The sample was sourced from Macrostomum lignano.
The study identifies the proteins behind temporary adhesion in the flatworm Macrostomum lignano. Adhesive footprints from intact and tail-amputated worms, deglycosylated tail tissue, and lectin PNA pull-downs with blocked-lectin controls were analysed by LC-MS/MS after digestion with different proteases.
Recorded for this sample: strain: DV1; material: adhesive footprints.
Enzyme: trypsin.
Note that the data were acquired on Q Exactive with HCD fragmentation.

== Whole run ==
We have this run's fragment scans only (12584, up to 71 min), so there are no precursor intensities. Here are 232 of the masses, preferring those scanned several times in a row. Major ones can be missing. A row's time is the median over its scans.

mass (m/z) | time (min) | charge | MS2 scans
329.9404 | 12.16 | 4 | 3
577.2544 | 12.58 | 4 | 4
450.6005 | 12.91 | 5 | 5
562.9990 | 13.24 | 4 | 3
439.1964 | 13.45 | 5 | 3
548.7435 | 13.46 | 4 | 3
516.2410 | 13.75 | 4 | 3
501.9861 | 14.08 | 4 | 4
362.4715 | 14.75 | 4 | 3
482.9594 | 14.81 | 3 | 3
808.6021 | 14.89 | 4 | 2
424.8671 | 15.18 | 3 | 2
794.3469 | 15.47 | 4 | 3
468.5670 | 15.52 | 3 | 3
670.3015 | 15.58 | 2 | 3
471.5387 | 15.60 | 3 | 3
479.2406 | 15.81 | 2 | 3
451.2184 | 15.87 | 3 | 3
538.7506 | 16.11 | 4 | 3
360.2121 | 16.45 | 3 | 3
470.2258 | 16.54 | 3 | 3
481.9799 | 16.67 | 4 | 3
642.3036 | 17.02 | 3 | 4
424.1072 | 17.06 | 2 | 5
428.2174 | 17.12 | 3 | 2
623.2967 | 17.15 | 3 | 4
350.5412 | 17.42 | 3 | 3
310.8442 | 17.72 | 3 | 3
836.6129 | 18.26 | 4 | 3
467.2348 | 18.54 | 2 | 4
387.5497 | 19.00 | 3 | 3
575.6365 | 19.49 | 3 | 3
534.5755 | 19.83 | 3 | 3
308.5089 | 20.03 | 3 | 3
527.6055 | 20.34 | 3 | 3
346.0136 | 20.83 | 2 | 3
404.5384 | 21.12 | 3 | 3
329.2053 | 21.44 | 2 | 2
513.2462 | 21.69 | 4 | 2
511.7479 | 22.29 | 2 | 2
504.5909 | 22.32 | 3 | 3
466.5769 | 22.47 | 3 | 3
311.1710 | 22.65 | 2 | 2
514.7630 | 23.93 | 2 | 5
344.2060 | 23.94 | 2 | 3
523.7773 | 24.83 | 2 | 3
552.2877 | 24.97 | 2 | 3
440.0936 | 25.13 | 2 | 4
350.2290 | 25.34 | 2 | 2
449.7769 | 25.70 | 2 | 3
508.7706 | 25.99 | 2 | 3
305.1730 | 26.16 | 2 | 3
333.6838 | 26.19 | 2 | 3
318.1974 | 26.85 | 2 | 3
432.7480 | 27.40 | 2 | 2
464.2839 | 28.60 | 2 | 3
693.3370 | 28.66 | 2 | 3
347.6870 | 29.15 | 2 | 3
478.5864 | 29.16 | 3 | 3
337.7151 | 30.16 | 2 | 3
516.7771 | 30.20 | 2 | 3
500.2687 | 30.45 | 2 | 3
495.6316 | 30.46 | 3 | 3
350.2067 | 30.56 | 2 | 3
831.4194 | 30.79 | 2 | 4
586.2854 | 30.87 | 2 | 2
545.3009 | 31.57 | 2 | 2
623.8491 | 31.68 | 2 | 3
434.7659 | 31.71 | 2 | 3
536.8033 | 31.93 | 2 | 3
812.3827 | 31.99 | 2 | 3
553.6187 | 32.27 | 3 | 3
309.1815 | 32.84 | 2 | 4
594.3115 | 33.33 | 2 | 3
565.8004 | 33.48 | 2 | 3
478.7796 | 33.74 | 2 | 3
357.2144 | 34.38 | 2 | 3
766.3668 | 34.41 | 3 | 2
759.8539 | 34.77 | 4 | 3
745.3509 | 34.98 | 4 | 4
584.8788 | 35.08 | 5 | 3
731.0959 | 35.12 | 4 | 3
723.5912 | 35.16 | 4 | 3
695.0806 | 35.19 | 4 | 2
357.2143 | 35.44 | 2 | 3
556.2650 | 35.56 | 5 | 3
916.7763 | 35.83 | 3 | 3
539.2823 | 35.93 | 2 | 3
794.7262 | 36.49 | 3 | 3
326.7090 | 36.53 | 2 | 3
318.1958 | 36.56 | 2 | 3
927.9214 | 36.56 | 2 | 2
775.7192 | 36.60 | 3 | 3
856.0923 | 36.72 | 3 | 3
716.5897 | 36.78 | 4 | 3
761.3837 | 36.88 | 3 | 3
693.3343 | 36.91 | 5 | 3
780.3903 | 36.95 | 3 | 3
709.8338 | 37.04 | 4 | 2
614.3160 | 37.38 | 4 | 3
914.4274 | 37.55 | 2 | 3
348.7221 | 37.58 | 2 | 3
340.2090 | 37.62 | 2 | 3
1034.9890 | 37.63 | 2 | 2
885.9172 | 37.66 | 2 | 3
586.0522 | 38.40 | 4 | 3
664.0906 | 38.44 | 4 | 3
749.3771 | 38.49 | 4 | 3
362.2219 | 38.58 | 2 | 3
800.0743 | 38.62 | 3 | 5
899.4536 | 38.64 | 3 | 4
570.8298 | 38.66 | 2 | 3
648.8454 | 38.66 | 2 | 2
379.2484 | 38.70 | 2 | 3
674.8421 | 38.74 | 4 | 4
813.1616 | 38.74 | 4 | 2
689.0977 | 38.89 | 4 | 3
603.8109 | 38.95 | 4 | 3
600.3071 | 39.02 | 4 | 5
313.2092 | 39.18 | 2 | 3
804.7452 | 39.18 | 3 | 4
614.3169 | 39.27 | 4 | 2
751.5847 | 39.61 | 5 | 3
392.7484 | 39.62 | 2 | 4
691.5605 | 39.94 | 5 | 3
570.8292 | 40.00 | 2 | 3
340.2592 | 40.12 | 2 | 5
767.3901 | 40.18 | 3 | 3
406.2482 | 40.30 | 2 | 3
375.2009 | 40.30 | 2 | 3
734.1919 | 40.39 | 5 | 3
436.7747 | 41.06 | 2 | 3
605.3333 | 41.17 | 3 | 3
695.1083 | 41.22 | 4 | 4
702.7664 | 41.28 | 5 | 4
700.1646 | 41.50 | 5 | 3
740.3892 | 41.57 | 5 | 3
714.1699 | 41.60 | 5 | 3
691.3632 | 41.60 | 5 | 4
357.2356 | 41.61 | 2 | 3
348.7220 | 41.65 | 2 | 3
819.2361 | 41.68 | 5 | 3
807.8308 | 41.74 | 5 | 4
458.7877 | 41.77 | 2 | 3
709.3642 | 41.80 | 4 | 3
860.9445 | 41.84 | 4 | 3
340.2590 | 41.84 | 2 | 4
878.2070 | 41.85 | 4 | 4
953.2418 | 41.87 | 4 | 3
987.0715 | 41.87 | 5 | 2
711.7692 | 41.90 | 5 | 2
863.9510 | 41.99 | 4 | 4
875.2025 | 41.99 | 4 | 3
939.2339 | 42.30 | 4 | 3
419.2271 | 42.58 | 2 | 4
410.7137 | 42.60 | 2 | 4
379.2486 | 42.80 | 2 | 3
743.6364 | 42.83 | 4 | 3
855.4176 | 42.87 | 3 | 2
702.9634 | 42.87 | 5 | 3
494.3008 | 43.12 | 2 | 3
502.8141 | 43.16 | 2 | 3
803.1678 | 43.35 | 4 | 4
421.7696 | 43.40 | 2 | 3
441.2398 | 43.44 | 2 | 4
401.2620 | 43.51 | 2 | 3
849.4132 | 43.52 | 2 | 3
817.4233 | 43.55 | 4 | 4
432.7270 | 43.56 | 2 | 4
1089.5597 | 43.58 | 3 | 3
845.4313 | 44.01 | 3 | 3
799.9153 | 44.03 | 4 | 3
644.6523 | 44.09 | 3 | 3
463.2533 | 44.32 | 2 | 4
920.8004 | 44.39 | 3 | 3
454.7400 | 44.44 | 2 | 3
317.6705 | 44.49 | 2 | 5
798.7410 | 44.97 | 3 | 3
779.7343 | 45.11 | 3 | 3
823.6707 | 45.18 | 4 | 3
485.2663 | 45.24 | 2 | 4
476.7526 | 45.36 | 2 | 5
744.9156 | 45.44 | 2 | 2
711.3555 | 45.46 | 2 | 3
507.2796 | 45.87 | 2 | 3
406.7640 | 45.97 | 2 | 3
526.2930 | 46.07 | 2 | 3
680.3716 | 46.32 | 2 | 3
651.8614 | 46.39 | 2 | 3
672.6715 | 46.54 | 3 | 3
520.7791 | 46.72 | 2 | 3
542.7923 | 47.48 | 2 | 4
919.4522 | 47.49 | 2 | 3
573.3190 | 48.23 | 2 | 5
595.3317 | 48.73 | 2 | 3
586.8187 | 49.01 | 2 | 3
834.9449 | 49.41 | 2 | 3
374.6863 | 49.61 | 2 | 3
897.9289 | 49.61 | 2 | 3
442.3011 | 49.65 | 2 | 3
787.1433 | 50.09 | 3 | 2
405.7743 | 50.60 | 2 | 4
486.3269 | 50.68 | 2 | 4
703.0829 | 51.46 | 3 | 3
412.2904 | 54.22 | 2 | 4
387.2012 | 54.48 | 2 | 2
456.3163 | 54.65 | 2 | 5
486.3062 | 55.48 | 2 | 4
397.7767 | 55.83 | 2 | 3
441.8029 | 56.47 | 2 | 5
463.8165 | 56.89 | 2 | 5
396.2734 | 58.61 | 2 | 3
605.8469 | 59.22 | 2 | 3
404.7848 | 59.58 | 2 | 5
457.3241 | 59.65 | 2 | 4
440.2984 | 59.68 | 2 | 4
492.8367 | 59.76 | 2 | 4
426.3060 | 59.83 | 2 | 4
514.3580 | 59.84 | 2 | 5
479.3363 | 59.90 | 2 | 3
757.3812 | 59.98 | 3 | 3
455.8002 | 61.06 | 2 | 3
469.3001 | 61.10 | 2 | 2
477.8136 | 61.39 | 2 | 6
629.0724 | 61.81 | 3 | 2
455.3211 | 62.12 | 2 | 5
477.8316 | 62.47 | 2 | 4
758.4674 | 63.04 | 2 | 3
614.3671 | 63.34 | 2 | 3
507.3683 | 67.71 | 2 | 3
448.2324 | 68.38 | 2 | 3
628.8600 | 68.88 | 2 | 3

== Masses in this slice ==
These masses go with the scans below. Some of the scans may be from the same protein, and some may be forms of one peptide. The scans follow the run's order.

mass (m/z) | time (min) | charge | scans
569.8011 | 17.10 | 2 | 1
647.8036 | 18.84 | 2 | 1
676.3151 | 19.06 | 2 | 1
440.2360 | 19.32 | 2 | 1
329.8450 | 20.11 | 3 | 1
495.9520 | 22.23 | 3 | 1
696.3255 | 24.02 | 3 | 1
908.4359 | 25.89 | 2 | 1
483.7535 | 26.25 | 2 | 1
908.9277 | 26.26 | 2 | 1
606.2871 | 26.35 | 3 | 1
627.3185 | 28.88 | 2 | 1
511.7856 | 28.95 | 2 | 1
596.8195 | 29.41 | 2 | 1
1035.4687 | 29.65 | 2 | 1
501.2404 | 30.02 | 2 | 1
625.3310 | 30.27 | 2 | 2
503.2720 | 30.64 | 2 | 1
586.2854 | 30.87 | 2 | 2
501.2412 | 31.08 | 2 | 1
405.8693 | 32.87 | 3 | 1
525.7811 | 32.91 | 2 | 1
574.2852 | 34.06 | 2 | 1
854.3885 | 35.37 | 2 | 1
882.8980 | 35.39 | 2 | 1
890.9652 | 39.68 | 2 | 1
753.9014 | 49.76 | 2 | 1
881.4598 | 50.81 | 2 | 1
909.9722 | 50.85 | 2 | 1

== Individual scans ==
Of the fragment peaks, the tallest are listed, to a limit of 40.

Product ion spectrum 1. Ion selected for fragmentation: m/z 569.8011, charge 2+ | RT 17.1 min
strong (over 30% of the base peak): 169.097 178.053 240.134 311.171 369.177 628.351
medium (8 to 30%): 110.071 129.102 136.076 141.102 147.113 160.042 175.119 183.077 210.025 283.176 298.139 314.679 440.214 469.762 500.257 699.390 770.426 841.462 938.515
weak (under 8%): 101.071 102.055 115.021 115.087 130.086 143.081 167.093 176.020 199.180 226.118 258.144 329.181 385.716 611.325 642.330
Proposed peptide: [+42.0106]-SAPAAAPGGNRK (99%)
Protein: Usp domain-containing protein (A0A1I8HA76)
Annotated peaks: a1 (102.055), AA-CO internal (115.087), y1-H2O (129.102), y1-NH3 (130.086), AP-CO internal (141.102), AA internal (143.081), y1 (147.113), AP internal (169.097), b2-H2O (183.077), APG internal (226.118), APA internal (240.134), b3 (298.139), APAA internal (311.171), y6++ (314.679), b4 (369.177), y8++ (385.716), b5 (440.214), y10++ (469.762), y6-NH3 (611.325), y6 (628.351), y7 (699.390), y8 (770.426), y9 (841.462), y10 (938.515)

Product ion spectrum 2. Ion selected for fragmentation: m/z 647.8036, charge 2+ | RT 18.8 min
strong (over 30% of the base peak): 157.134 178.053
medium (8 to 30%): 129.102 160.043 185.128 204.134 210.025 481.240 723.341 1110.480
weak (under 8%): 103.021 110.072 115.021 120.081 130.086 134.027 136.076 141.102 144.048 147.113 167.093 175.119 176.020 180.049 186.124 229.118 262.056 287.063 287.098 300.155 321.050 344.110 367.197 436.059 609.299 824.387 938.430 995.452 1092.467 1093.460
Proposed peptide: AIDGNTNQNYGK (99%)
Protein: WSC domain-containing protein (BOX15_Mlig020147g1, A0A267EIJ4)
Annotated peaks: y1-H2O (129.102), y1-NH3 (130.086), imm(Y) (136.076), y1 (147.113), a2 (157.134), b2 (185.128), y2-H2O (186.124), y2 (204.134), ID internal (229.118), DGN internal (287.098), b3 (300.155), y3 (367.197), y4 (481.240), y5 (609.299), y6 (723.341), y7 (824.387), y8 (938.430), y9 (995.452), y10-H2O (1092.467), y10-NH3 (1093.460), y10 (1110.480)

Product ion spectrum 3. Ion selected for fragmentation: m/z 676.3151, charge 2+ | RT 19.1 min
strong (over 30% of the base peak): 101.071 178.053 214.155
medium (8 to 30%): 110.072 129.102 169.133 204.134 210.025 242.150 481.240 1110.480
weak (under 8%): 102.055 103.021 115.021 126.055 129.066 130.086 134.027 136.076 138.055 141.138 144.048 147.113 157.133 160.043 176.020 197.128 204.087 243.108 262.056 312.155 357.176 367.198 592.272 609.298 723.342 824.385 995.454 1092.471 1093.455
Relative to scan 2, this peptide measures about 57.02 Da heavier. Shared peaks include that scan's y2, y3, y4, y5, y6, y7, y9 and y10. Moved by the same mass: scan 2's b2 to 242.150, b3 to 357.176.
Proposed peptide: [+57.0215]-AIDGNTNQNYGK (85%)
Protein: WSC domain-containing protein (BOX15_Mlig020147g1, A0A267EIJ4)
Annotated peaks: a1 (101.071), b1 (129.066), y1-H2O (129.102), y1-NH3 (130.086), imm(Y) (136.076), y1 (147.113), y2 (204.134), a2 (214.155), b2 (242.150), NQ internal (243.108), b3 (357.176), y3 (367.198), y4 (481.240), y5-NH3 (592.272), y5 (609.298), y6 (723.342), y7 (824.385), y9 (995.454), y10-H2O (1092.471), y10-NH3 (1093.455), y10 (1110.480)

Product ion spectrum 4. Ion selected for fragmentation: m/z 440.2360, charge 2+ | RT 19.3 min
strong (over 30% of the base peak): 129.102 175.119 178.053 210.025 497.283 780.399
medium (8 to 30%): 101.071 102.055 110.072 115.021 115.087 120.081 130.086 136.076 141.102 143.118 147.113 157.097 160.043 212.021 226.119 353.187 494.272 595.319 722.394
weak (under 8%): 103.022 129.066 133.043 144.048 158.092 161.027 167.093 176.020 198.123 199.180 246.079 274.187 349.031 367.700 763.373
Proposed peptide: VGQTGYVR (99%)
Protein: LCCL domain-containing protein (BOX15_Mlig028021g3, A0A267DFT3)
Annotated peaks: imm(Q) (101.071), a2 (129.102), imm(Y) (136.076), b2 (157.097), y1-NH3 (158.092), y1 (175.119), y2 (274.187), y6-H2O++ (353.187), y4 (494.272), y5 (595.319), y7-NH3 (763.373), y7 (780.399)

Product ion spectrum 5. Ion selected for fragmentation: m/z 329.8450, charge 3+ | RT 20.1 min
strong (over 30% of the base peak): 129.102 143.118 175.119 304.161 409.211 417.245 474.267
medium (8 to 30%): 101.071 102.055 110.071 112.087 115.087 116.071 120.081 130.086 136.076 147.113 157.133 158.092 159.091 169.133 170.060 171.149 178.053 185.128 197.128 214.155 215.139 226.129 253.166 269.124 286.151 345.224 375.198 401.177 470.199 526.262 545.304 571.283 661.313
Proposed peptide: GLREDLER (90%)
Annotated peaks: imm(E) (102.055), imm(R-NH3) (112.087), a2 (143.118), y1-NH3 (158.092), y1 (175.119), y2-H2O (286.151), y2 (304.161), RED internal (401.177), y6++ (409.211), y3 (417.245), b5 (571.283), y5 (661.313)

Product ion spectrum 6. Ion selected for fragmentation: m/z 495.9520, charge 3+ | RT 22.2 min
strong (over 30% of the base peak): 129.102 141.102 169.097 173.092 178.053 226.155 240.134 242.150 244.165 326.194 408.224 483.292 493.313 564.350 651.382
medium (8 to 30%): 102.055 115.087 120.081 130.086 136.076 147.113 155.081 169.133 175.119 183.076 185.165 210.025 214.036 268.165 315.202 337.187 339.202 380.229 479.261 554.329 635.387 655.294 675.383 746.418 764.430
Proposed peptide: EAPKPVAAAPAPAAPK (90%)
Protein: a variant or close relative of H15 domain-containing protein (BOX15_Mlig032874g3, A0A267FX60)
Annotated peaks: a1 (102.055), y1-H2O (129.102), y1-NH3 (130.086), AP-CO internal (141.102), y1 (147.113), AP internal (169.097), a2 (173.092), b2-H2O (183.076), y2-H2O (226.155), AAP internal (240.134), y5++ (242.150), y2 (244.165), PVA internal (268.165), y3 (315.202), y7++ (326.194), APAP internal (337.187), PVAA internal (339.202), b4-H2O (408.224), y5 (483.292), PKPVA internal (493.313), y6 (554.329), PKPVAA internal (564.350), y7 (651.382), b7-H2O (675.383), b8-H2O (746.418), b8 (764.430)

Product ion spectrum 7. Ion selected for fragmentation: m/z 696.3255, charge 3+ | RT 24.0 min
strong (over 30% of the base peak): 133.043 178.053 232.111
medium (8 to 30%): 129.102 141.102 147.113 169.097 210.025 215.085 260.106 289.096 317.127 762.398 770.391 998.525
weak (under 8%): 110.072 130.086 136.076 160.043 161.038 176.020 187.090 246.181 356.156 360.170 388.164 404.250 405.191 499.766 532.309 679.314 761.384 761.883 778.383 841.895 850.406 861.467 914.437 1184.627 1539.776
Proposed peptide: C[+57.0215]VGAC[+57.0215]PGSNSVHVTEQGTVK (99%)
Protein: SCO-spondin (BOX15_Mlig000138g1, A0A267FNX5)
Annotated peaks: imm(H) (110.072), y1-H2O (129.102), y1-NH3 (130.086), a1 (133.043), y1 (147.113), a2 (232.111), y2 (246.181), b2 (260.106), GAC[+57.0215] internal (289.096), b3 (317.127), PGSN internal (356.156), a4 (360.170), b4 (388.164), y4 (404.250), y9++ (499.766), y5 (532.309), y15-H2O++ (761.384), y15-NH3++ (761.883), y7 (762.398), y15++ (770.391), y16-NH3++ (841.895), y16++ (850.406), y8 (861.467), y18++ (914.437), y9 (998.525), y11 (1184.627), y15 (1539.776)

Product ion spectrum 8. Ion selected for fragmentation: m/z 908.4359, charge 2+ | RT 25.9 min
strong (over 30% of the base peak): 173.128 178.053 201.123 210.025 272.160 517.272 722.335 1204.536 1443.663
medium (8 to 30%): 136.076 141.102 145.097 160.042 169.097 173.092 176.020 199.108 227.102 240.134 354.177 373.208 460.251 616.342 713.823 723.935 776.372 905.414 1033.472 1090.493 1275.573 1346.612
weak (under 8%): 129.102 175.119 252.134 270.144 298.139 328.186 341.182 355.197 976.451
Proposed peptide: SIATPAANGGAEC[+57.0215]VGPTSR (99%)
Protein: SCO-spondin (BOX15_Mlig000138g1, A0A267FNX5)
Annotated peaks: PA-CO internal (141.102), AT-CO internal (145.097), PA internal (169.097), AT internal (173.092), a2 (173.128), y1 (175.119), TP internal (199.108), b2 (201.123), PAA internal (240.134), ATP-H2O internal (252.134), ATP internal (270.144), b3 (272.160), ATPA internal (341.182), PAAN internal (354.177), b4-H2O (355.197), b4 (373.208), y4 (460.251), y5 (517.272), y6 (616.342), y15-NH3++ (713.823), y15++ (722.335), y7 (776.372), y8 (905.414), y9 (976.451), y10 (1033.472), y11 (1090.493), y12 (1204.536), y13 (1275.573), y14 (1346.612), y15 (1443.663)

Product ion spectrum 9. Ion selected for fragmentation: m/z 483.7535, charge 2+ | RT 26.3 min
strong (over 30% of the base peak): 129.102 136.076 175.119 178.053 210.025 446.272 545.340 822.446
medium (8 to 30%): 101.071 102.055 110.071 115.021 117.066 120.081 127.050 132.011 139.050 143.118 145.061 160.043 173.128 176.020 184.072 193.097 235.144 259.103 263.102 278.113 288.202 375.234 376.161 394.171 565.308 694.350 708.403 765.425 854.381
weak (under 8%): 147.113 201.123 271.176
Proposed peptide: GSGGYVASLR (99%)
Protein: WSC domain-containing protein (BOX15_Mlig020147g1, A0A267EIJ4)
Annotated peaks: a2 (117.066), b2-H2O (127.050), imm(Y) (136.076), b2 (145.061), SL-CO internal (173.128), y1 (175.119), b3-H2O (184.072), SL internal (201.123), b4 (259.103), y2-NH3 (271.176), GGY internal (278.113), y2 (288.202), y3 (375.234), y4 (446.272), y5 (545.340), y6 (708.403), y7 (765.425), y8 (822.446)

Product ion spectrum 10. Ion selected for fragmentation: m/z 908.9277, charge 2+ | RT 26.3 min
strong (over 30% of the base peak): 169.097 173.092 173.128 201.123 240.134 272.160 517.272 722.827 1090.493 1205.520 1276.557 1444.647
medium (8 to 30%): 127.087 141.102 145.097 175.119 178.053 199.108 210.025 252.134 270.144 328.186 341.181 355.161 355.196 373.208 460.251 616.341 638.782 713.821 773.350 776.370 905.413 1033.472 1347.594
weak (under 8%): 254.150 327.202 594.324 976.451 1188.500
Relative to scan 8, this peptide measures about 0.98 Da heavier. Recurring here: scan 8's y4, y5, y6, y7, y8, y9, y10 and y11. Shifted by that mass, divided by the ion's charge: scan 8's y12 to 1205.520, y13 to 1276.557, y14 to 1347.594, y15 to 1444.647, y15++ to 722.827.
Proposed peptide: SIATPAAN[+0.9840]GGAEC[+57.0215]VGPTSR (99%)
Protein: SCO-spondin (BOX15_Mlig000138g1, A0A267FNX5)
Annotated peaks: PA-CO internal (141.102), AT-CO internal (145.097), PA internal (169.097), AT internal (173.092), a2 (173.128), y1 (175.119), TP internal (199.108), b2 (201.123), PAA internal (240.134), ATP-H2O internal (252.134), b3-H2O (254.150), ATP internal (270.144), b3 (272.160), ATPA internal (341.181), PAAN[+0.9840] internal (355.161), b4-H2O (355.196), b4 (373.208), y4 (460.251), y5 (517.272), b7-H2O (594.324), y6 (616.341), y13++ (638.782), y15-H2O++ (713.821), y15++ (722.827), y16++ (773.350), y7 (776.370), y8 (905.413), y9 (976.451), y10 (1033.472), y11 (1090.493), y12-NH3 (1188.500), y12 (1205.520), y13 (1276.557), y14 (1347.594), y15 (1444.647)

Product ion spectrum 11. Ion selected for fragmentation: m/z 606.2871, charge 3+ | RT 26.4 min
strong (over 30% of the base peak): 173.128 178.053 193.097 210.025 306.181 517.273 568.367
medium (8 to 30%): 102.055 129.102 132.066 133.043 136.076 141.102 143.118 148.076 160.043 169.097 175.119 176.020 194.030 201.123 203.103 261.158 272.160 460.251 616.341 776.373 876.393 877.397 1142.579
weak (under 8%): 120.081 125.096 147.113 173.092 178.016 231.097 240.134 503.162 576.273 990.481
The same neutral mass as scan 10, at another charge and at about the same time. Shared peaks include that scan's b2, b3, y1, y4, y5, y6 and y7.
Proposed peptide: SIATPAAN[+0.9840]GGAEC[+57.0215]VGPTSR (80%)
Protein: SCO-spondin (BOX15_Mlig000138g1, A0A267FNX5), if the peptide is right
Annotated peaks: imm(E) (102.055), imm(C(cam)) (133.043), a2 (173.128), y1 (175.119), b2 (201.123), b3 (272.160), y4 (460.251), y5 (517.273), y6 (616.341), y7 (776.373)

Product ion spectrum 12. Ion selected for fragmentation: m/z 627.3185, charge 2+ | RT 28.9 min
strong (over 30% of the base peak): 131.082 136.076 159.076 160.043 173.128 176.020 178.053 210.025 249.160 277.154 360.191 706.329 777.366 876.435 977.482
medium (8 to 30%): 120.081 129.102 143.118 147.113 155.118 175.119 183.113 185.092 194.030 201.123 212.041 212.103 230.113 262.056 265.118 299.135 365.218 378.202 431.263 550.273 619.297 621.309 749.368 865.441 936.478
Proposed peptide: LYTVASGNLC[+57.0215]R (99%)
Protein: WSC domain-containing protein (BOX15_Mlig020147g1, A0A267EIJ4)
Annotated peaks: AS-CO internal (131.082), imm(Y) (136.076), AS internal (159.076), TV-CO internal (173.128), y1 (175.119), TV-H2O internal (183.113), TV internal (201.123), a2 (249.160), YT internal (265.118), b2 (277.154), b3-H2O (360.191), b3 (378.202), y5 (619.297), y6 (706.329), y7 (777.366), y8 (876.435), y9 (977.482)

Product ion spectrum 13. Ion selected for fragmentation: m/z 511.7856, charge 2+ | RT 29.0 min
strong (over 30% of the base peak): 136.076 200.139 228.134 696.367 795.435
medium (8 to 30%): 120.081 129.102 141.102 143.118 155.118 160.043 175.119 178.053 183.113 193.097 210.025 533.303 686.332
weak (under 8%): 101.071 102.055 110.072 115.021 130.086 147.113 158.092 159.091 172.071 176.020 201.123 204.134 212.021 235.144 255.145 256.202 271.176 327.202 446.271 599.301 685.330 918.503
Proposed peptide: NIVYSTGLR (99%)
Protein: WSC domain-containing protein (BOX15_Mlig020147g1, A0A267EIJ4)
Annotated peaks: imm(Y) (136.076), y1-NH3 (158.092), y1 (175.119), a2 (200.139), b2 (228.134), y2-NH3 (271.176), b3 (327.202), y4 (446.271), y5 (533.303), y6 (696.367), y7 (795.435)

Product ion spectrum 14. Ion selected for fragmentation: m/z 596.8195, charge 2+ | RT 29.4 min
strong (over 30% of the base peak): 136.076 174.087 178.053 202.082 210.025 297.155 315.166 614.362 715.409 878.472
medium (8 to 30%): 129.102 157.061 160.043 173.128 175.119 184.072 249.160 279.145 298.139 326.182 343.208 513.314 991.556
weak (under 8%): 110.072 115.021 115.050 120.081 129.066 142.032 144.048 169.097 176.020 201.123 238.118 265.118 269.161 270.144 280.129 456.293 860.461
Proposed peptide: NSIYTTGLPAR (99%)
Protein: WSC domain-containing protein (BOX15_Mlig020147g1, A0A267EIJ4)
Annotated peaks: imm(Y) (136.076), PA internal (169.097), SI-CO internal (173.128), a2 (174.087), y1 (175.119), b2-H2O (184.072), SI internal (201.123), b2 (202.082), YT internal (265.118), b3-H2O (297.155), b3-NH3 (298.139), b3 (315.166), y3-NH3 (326.182), y3 (343.208), y4 (456.293), y5 (513.314), y6 (614.362), y7 (715.409), y8-H2O (860.461), y8 (878.472), y9 (991.556)

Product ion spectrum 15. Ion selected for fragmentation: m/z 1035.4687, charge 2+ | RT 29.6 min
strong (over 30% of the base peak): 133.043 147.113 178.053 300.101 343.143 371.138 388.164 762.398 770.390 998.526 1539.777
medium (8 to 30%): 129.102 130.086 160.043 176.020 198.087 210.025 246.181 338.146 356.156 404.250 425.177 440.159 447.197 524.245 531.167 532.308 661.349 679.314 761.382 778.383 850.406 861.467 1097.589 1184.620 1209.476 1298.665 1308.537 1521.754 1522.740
Relative to scan 7, this peptide measures about 17.03 Da lighter. Recurring here: that scan's y5, y7, y8, y9, y11, y15, y15++ and y16++. Moved by the same mass: that scan's b3 to 300.101, b4 to 371.138.
Proposed peptide: C[+39.9949]VGAC[+57.0215]PGSNSVHVTEQGTVK (70%)
Protein: SCO-spondin (BOX15_Mlig000138g1, A0A267FNX5), if the peptide is right
Annotated peaks: y1-H2O (129.102), y1-NH3 (130.086), imm(C(cam)) (133.043), y1 (147.113), y2 (246.181), b3 (300.101), a4 (343.143), PGSN internal (356.156), b4 (371.138), VGAC[+57.0215] internal (388.164), y4 (404.250), b5 (531.167), y5 (532.308), y6 (661.349), y15-H2O++ (761.382), y7 (762.398), y15++ (770.390), y16++ (850.406), y8 (861.467), y9 (998.526), y10 (1097.589), y11 (1184.620), b12 (1209.476), y12 (1298.665), b13 (1308.537), y15-H2O (1521.754), y15-NH3 (1522.740), y15 (1539.777)

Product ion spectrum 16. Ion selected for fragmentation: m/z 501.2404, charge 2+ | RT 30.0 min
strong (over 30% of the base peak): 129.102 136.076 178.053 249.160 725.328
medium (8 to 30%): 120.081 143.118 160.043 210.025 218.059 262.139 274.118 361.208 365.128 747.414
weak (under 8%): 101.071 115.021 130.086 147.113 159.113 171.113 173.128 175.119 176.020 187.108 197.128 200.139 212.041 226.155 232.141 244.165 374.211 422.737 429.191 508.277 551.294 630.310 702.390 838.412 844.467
Proposed peptide: YLGC[+57.0215]FVDK (70%); else YIGC[+57.0215]FVDK (30%)
Protein: WSC domain-containing protein (BOX15_Mlig020147g1, A0A267EIJ4)
Annotated peaks, taking the likeliest candidate: imm(F) (120.081), y1-H2O (129.102), y1-NH3 (130.086), imm(Y) (136.076), LG-CO internal (143.118), y1 (147.113), LG internal (171.113), GC[+57.0215] internal (218.059), a2 (249.160), y2 (262.139), y3 (361.208), GC[+57.0215]F internal (365.128), y4 (508.277), y6 (725.328), y7 (838.412)

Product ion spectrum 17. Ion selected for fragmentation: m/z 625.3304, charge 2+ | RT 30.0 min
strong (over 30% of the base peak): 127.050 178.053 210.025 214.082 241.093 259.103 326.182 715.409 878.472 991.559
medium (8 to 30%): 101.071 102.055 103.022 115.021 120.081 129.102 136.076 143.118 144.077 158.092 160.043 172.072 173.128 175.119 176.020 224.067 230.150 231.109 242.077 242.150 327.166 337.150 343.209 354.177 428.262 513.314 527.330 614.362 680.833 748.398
Against scan 14, this peptide measures about 57.02 Da heavier. The peaks in common include scan 14's y1, y3, y5, y6, y7, y8 and y9. Moved by the same mass: that scan's b2 to 259.103.
Proposed peptide: [+57.0215]-NSIYTTGLPAR (85%)
Protein: WSC domain-containing protein (BOX15_Mlig020147g1, A0A267EIJ4)
Annotated peaks: imm(Y) (136.076), a1 (144.077), y1-NH3 (158.092), b1 (172.072), y1 (175.119), a2 (231.109), b2-H2O (241.093), b2-NH3 (242.077), b2 (259.103), y3-NH3 (326.182), y3 (343.209), b3-H2O (354.177), y5 (513.314), y6 (614.362), y7 (715.409), y8 (878.472), y9 (991.559)

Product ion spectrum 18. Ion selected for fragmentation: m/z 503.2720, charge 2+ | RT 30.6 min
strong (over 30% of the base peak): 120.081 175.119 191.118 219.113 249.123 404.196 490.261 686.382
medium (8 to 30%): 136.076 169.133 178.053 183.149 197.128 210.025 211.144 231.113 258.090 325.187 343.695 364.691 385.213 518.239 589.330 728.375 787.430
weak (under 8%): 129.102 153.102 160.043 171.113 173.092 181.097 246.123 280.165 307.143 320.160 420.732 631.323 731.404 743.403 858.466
Proposed peptide: FATPVSIDR (99%)
Protein: SCO-spondin (BOX15_Mlig000138g1, A0A267FNX5)
Annotated peaks: imm(F) (120.081), PV-CO internal (169.133), AT internal (173.092), y1 (175.119), a2 (191.118), PV internal (197.128), b2 (219.113), b3 (320.160), y6++ (343.695), y8-H2O++ (420.732), y4 (490.261), y5 (589.330), y6 (686.382), y7 (787.430), y8 (858.466)

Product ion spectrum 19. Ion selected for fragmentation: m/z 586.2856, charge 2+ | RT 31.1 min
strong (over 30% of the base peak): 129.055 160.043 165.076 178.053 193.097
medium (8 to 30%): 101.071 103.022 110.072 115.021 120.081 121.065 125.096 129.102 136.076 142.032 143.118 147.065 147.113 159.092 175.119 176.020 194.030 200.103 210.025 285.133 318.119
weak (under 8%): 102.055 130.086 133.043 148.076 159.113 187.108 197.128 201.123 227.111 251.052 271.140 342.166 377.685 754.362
Proposed peptide: not identified

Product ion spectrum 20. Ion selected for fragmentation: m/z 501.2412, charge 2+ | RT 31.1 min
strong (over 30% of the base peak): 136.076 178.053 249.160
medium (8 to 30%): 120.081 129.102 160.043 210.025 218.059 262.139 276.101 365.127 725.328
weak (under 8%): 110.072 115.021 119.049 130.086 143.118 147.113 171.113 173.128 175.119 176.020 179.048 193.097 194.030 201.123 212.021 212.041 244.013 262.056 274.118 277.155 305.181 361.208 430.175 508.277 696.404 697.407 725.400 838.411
Proposed peptide: YLGC[+57.0215]FVDK (70%); else YIGC[+57.0215]FVDK (30%)
Protein: WSC domain-containing protein (BOX15_Mlig020147g1, A0A267EIJ4)
Annotated peaks, taking the likeliest candidate: imm(F) (120.081), y1-H2O (129.102), y1-NH3 (130.086), imm(Y) (136.076), LG-CO internal (143.118), y1 (147.113), LG internal (171.113), GC[+57.0215] internal (218.059), a2 (249.160), y2 (262.139), b2 (277.155), y3 (361.208), GC[+57.0215]F internal (365.127), y4 (508.277), y6 (725.328), y7 (838.411)

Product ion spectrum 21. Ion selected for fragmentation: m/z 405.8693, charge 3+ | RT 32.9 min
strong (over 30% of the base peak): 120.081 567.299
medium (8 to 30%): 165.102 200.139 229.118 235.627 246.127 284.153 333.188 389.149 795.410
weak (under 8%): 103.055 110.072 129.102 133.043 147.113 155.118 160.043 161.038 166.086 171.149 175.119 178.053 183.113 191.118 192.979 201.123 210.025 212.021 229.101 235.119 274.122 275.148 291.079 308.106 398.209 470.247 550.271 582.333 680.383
Proposed peptide: FC[+57.0215]IDLPHSAR (99%)
Protein: Large ribosomal subunit protein eL14 (A0A1I8HNV9)
Annotated peaks: imm(H) (110.072), imm(F) (120.081), imm(C(cam)) (133.043), y1 (175.119), ID-CO internal (201.123), ID internal (229.118), PH internal (235.119), y4++ (235.627), C[+57.0215]I-CO internal (246.127), C[+57.0215]I internal (274.122), y5-H2O++ (275.148), y5++ (284.153), b2 (308.106), y3 (333.188), C[+57.0215]ID internal (389.149), y7++ (398.209), y4 (470.247), y5-NH3 (550.271), y5 (567.299), y6 (680.383), y7 (795.410)

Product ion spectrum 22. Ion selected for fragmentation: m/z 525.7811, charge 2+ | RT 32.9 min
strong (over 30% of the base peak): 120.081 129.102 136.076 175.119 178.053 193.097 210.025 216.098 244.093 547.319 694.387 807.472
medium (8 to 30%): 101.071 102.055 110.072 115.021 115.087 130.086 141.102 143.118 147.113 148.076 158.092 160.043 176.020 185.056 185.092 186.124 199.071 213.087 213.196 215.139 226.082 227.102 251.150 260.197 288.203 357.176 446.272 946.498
Proposed peptide: NEIFTTGLR (99%)
Protein: WSC domain-containing protein (BOX15_Mlig020147g1, A0A267EIJ4)
Annotated peaks: imm(E) (102.055), imm(F) (120.081), y1-NH3 (158.092), y1 (175.119), a2 (216.098), b2-H2O (226.082), b2 (244.093), y2 (288.203), b3 (357.176), y4 (446.272), y5 (547.319), y6 (694.387), y7 (807.472)

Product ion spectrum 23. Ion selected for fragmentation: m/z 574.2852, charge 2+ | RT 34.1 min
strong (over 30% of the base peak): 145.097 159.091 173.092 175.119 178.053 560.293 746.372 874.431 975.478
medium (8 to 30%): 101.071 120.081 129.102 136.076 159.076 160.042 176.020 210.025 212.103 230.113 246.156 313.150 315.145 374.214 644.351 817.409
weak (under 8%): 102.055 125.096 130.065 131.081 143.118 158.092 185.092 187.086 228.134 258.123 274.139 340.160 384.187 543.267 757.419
Proposed peptide: TATGAWWQAR (99%)
Protein: WSC domain-containing protein (BOX15_Mlig020147g1, A0A267EIJ4)
Annotated peaks: imm(Q) (101.071), TG-CO internal (131.081), a2 (145.097), y1-NH3 (158.092), TG internal (159.076), imm(W) (159.091), b2 (173.092), y1 (175.119), ATG-H2O internal (212.103), ATG internal (230.113), y2 (246.156), AW internal (258.123), b3 (274.139), b4-H2O (313.150), WQ internal (315.145), y3 (374.214), b5-H2O (384.187), y4-NH3 (543.267), y4 (560.293), y5 (746.372), y6 (817.409), y7 (874.431), y8 (975.478)

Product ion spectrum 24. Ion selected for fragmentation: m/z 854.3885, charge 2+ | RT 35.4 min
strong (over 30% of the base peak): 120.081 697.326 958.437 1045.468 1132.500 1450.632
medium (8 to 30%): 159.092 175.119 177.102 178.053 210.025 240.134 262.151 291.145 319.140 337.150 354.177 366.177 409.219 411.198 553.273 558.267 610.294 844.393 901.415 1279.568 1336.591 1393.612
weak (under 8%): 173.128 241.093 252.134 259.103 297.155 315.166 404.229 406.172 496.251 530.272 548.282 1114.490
Proposed peptide: GSLGGGFSSGGFSGGSFSR (99%)
Protein: Keratin, type I cytoskeletal 10 (KRT10, P13645, Homo sapiens) (or a close relative), a common contaminant
Annotated peaks: imm(F) (120.081), y1 (175.119), b3-H2O (240.134), y2 (262.151), b4-H2O (297.155), b4 (315.166), GGGF internal (319.140), b5-H2O (354.177), y3 (409.219), b6-H2O (411.198), y4 (496.251), y5 (553.273), b7-H2O (558.267), y6 (610.294), y7 (697.326), y8 (844.393), y9 (901.415), y10 (958.437), y11 (1045.468), y12-H2O (1114.490), y12 (1132.500), y13 (1279.568), y14 (1336.591), y15 (1393.612), y16 (1450.632)

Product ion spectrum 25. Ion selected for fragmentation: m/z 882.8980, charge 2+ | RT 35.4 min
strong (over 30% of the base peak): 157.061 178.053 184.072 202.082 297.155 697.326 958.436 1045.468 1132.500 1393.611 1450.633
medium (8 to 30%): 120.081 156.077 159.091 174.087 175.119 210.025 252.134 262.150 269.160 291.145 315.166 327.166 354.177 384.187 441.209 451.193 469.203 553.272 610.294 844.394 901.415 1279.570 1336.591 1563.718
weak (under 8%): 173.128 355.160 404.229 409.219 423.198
Proposed peptide: [+57.0215]-GSLGGGFSSGGFSGGSFSR (50%)
Protein: Keratin, type I cytoskeletal 10 (KRT10, P13645, Homo sapiens) (or a close relative), a common contaminant, if the peptide is right
Annotated peaks: imm(F) (120.081), a2 (174.087), y1 (175.119), b2-H2O (184.072), b2 (202.082), y2 (262.150), b3-H2O (297.155), b3 (315.166), b4-H2O (354.177), y3 (409.219), y5 (553.272), y6 (610.294), y7 (697.326), y8 (844.394), y9 (901.415), y10 (958.436), y11 (1045.468), y12 (1132.500), y13 (1279.570), y14 (1336.591), y15 (1393.611), y16 (1450.633), y17 (1563.718)

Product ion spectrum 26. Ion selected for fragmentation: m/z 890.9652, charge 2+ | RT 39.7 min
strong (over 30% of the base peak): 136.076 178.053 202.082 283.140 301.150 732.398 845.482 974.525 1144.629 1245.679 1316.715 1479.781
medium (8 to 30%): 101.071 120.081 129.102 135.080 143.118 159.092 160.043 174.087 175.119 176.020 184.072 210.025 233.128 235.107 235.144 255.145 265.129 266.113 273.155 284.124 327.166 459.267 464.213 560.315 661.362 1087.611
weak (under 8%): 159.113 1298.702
Proposed peptide: NSVYATGLELATTGAGVR as its M+1 isotope (99%)
Protein: WSC domain-containing protein (BOX15_Mlig020147g1, A0A267EIJ4)
Annotated peaks: imm(Y) (136.076), a2 (174.087), y1 (175.119), b2-H2O (184.072), b2 (202.082), YA internal (235.107), a3 (273.155), b3-H2O (283.140), b3-NH3 (284.124), b3 (301.150), y5 (459.267), b4 (464.213), y6 (560.315), y7 (661.362), y8 (732.398), y9 (845.482), y10 (974.525), y11 (1087.611), y12 (1144.629), y13 (1245.679), y14-H2O (1298.702), y14 (1316.715), y15 (1479.781)

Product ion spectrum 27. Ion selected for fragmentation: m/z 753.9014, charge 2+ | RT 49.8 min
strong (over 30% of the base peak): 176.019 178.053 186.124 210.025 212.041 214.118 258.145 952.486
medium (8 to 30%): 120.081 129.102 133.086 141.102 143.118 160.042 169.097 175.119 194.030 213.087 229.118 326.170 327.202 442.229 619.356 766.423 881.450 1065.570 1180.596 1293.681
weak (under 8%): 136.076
Proposed peptide: NVIDLADFSPIFR (99%)
Protein: ULP_PROTEASE domain-containing protein (A0A1I8GYQ2)
Annotated peaks: imm(F) (120.081), y1 (175.119), a2 (186.124), b2 (214.118), ID internal (229.118), b3 (327.202), b4 (442.229), y5 (619.356), y6 (766.423), y7 (881.450), y8 (952.486), y9 (1065.570), y10 (1180.596), y11 (1293.681)

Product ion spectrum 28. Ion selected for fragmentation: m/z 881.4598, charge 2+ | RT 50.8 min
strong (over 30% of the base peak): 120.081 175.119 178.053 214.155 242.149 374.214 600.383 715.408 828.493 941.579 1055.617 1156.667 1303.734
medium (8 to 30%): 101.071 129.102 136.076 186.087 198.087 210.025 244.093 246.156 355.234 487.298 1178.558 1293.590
Proposed peptide: GSANEFTNILDLIQAR (99%)
Protein: Tetraspanin (BOX15_Mlig019757g1, A0A267GPF0)
Annotated peaks: imm(Q) (101.071), imm(F) (120.081), y1 (175.119), AN internal (186.087), b3-H2O (198.087), IQ-CO internal (214.155), IQ internal (242.149), NE internal (244.093), y2 (246.156), LIQ internal (355.234), y3 (374.214), y4 (487.298), y5 (600.383), y6 (715.408), y7 (828.493), y8 (941.579), y9 (1055.617), y10 (1156.667), y11 (1303.734)

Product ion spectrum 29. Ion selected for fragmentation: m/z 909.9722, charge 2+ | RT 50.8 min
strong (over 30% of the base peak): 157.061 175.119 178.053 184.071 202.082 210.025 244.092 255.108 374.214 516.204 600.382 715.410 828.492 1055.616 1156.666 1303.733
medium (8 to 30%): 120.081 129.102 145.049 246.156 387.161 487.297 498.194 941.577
Against scan 28, the neutral mass is about 57.02 Da heavier. Shared peaks include scan 28's y4, y5, y6, y7, y8, y9, y10 and y11.
Proposed peptide: [+57.0215]-GSANEFTNILDLIQAR (75%)
Protein: Tetraspanin (BOX15_Mlig019757g1, A0A267GPF0), if the peptide is right
Annotated peaks: imm(F) (120.081), y1 (175.119), b2-H2O (184.071), b2 (202.082), NE internal (244.092), y2 (246.156), b3-H2O (255.108), y3 (374.214), b4 (387.161), y4 (487.297), b5-H2O (498.194), b5 (516.204), y5 (600.382), y6 (715.410), y7 (828.492), y8 (941.577), y9 (1055.616), y10 (1156.666), y11 (1303.733)

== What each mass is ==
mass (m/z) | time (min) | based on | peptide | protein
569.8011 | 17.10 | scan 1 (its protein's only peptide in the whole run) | [+42.0106]-SAPAAAPGGNRK | Usp domain-containing protein (A0A1I8HA76) (rests on one peptide)
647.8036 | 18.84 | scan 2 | AIDGNTNQNYGK | WSC domain-containing protein (A0A267EIJ4)
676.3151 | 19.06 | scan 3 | [+57.0215]-AIDGNTNQNYGK | WSC domain-containing protein (A0A267EIJ4)
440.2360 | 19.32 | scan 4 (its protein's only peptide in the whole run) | VGQTGYVR | LCCL domain-containing protein (A0A267DFT3) (rests on one peptide)
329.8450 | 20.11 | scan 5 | GLREDLER | -
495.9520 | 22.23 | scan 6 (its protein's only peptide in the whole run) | EAPKPVAAAPAPAAPK | a variant or close relative of H15 domain-containing protein (A0A267FX60) (rests on one peptide)
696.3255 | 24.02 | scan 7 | C[+57.0215]VGAC[+57.0215]PGSNSVHVTEQGTVK | SCO-spondin (A0A267FNX5)
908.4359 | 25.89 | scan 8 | SIATPAANGGAEC[+57.0215]VGPTSR | SCO-spondin (A0A267FNX5)
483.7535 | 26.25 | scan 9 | GSGGYVASLR | WSC domain-containing protein (A0A267EIJ4)
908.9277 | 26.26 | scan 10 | SIATPAAN[+0.9840]GGAEC[+57.0215]VGPTSR | SCO-spondin (A0A267FNX5)
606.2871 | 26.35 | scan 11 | SIATPAAN[+0.9840]GGAEC[+57.0215]VGPTSR (uncertain) | SCO-spondin (A0A267FNX5), if the peptide is right
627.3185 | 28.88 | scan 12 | LYTVASGNLC[+57.0215]R | WSC domain-containing protein (A0A267EIJ4)
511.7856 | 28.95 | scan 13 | NIVYSTGLR | WSC domain-containing protein (A0A267EIJ4)
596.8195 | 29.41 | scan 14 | NSIYTTGLPAR | WSC domain-containing protein (A0A267EIJ4)
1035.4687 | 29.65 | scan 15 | C[+39.9949]VGAC[+57.0215]PGSNSVHVTEQGTVK (uncertain) | SCO-spondin (A0A267FNX5), if the peptide is right
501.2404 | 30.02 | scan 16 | YLGC[+57.0215]FVDK (I or L uncertain) | WSC domain-containing protein (A0A267EIJ4)
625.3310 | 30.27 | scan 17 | [+57.0215]-NSIYTTGLPAR | WSC domain-containing protein (A0A267EIJ4)
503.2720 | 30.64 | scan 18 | FATPVSIDR | SCO-spondin (A0A267FNX5)
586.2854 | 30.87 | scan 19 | unknown | -
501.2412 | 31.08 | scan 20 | YLGC[+57.0215]FVDK (I or L uncertain) | WSC domain-containing protein (A0A267EIJ4)
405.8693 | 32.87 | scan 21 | FC[+57.0215]IDLPHSAR | Large ribosomal subunit protein eL14 (A0A1I8HNV9)
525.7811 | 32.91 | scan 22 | NEIFTTGLR | WSC domain-containing protein (A0A267EIJ4)
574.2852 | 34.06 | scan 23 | TATGAWWQAR | WSC domain-containing protein (A0A267EIJ4)
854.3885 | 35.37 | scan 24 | GSLGGGFSSGGFSGGSFSR | KRT10 of Homo sapiens (or a close relative), a contaminant
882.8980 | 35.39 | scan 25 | [+57.0215]-GSLGGGFSSGGFSGGSFSR (only a guess) | KRT10 of Homo sapiens (or a close relative), a contaminant, if the peptide is right
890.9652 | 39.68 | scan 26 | NSVYATGLELATTGAGVR as its M+1 isotope | WSC domain-containing protein (A0A267EIJ4)
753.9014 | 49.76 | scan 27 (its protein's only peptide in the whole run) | NVIDLADFSPIFR | ULP_PROTEASE domain-containing protein (A0A1I8GYQ2) (rests on one peptide)
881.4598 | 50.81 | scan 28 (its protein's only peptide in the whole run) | GSANEFTNILDLIQAR | Tetraspanin (A0A267GPF0) (rests on one peptide)
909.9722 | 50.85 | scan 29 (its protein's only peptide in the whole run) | [+57.0215]-GSANEFTNILDLIQAR (uncertain) | Tetraspanin (A0A267GPF0), if the peptide is right (rests on one peptide)

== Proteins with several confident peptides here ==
- Scans 2, 3, 9, 12, 13, 14, 16, 17, 20, 22, 23 and 26: 9 peptides of WSC domain-containing protein (BOX15_Mlig020147g1, A0A267EIJ4). These scans cover residues 35-44, 218-228, 255-266, 521-531, 543-552, 891-899, 1627-1635, 1844-1851 and 2721-2738 of its 4054 residues.
- Scans 7, 8, 10 and 18: 3 peptides of SCO-spondin (BOX15_Mlig000138g1, A0A267FNX5). These scans cover residues 4835-4853 and 5018-5046 of its 5093 residues. Scans 11 and 15 may belong here too.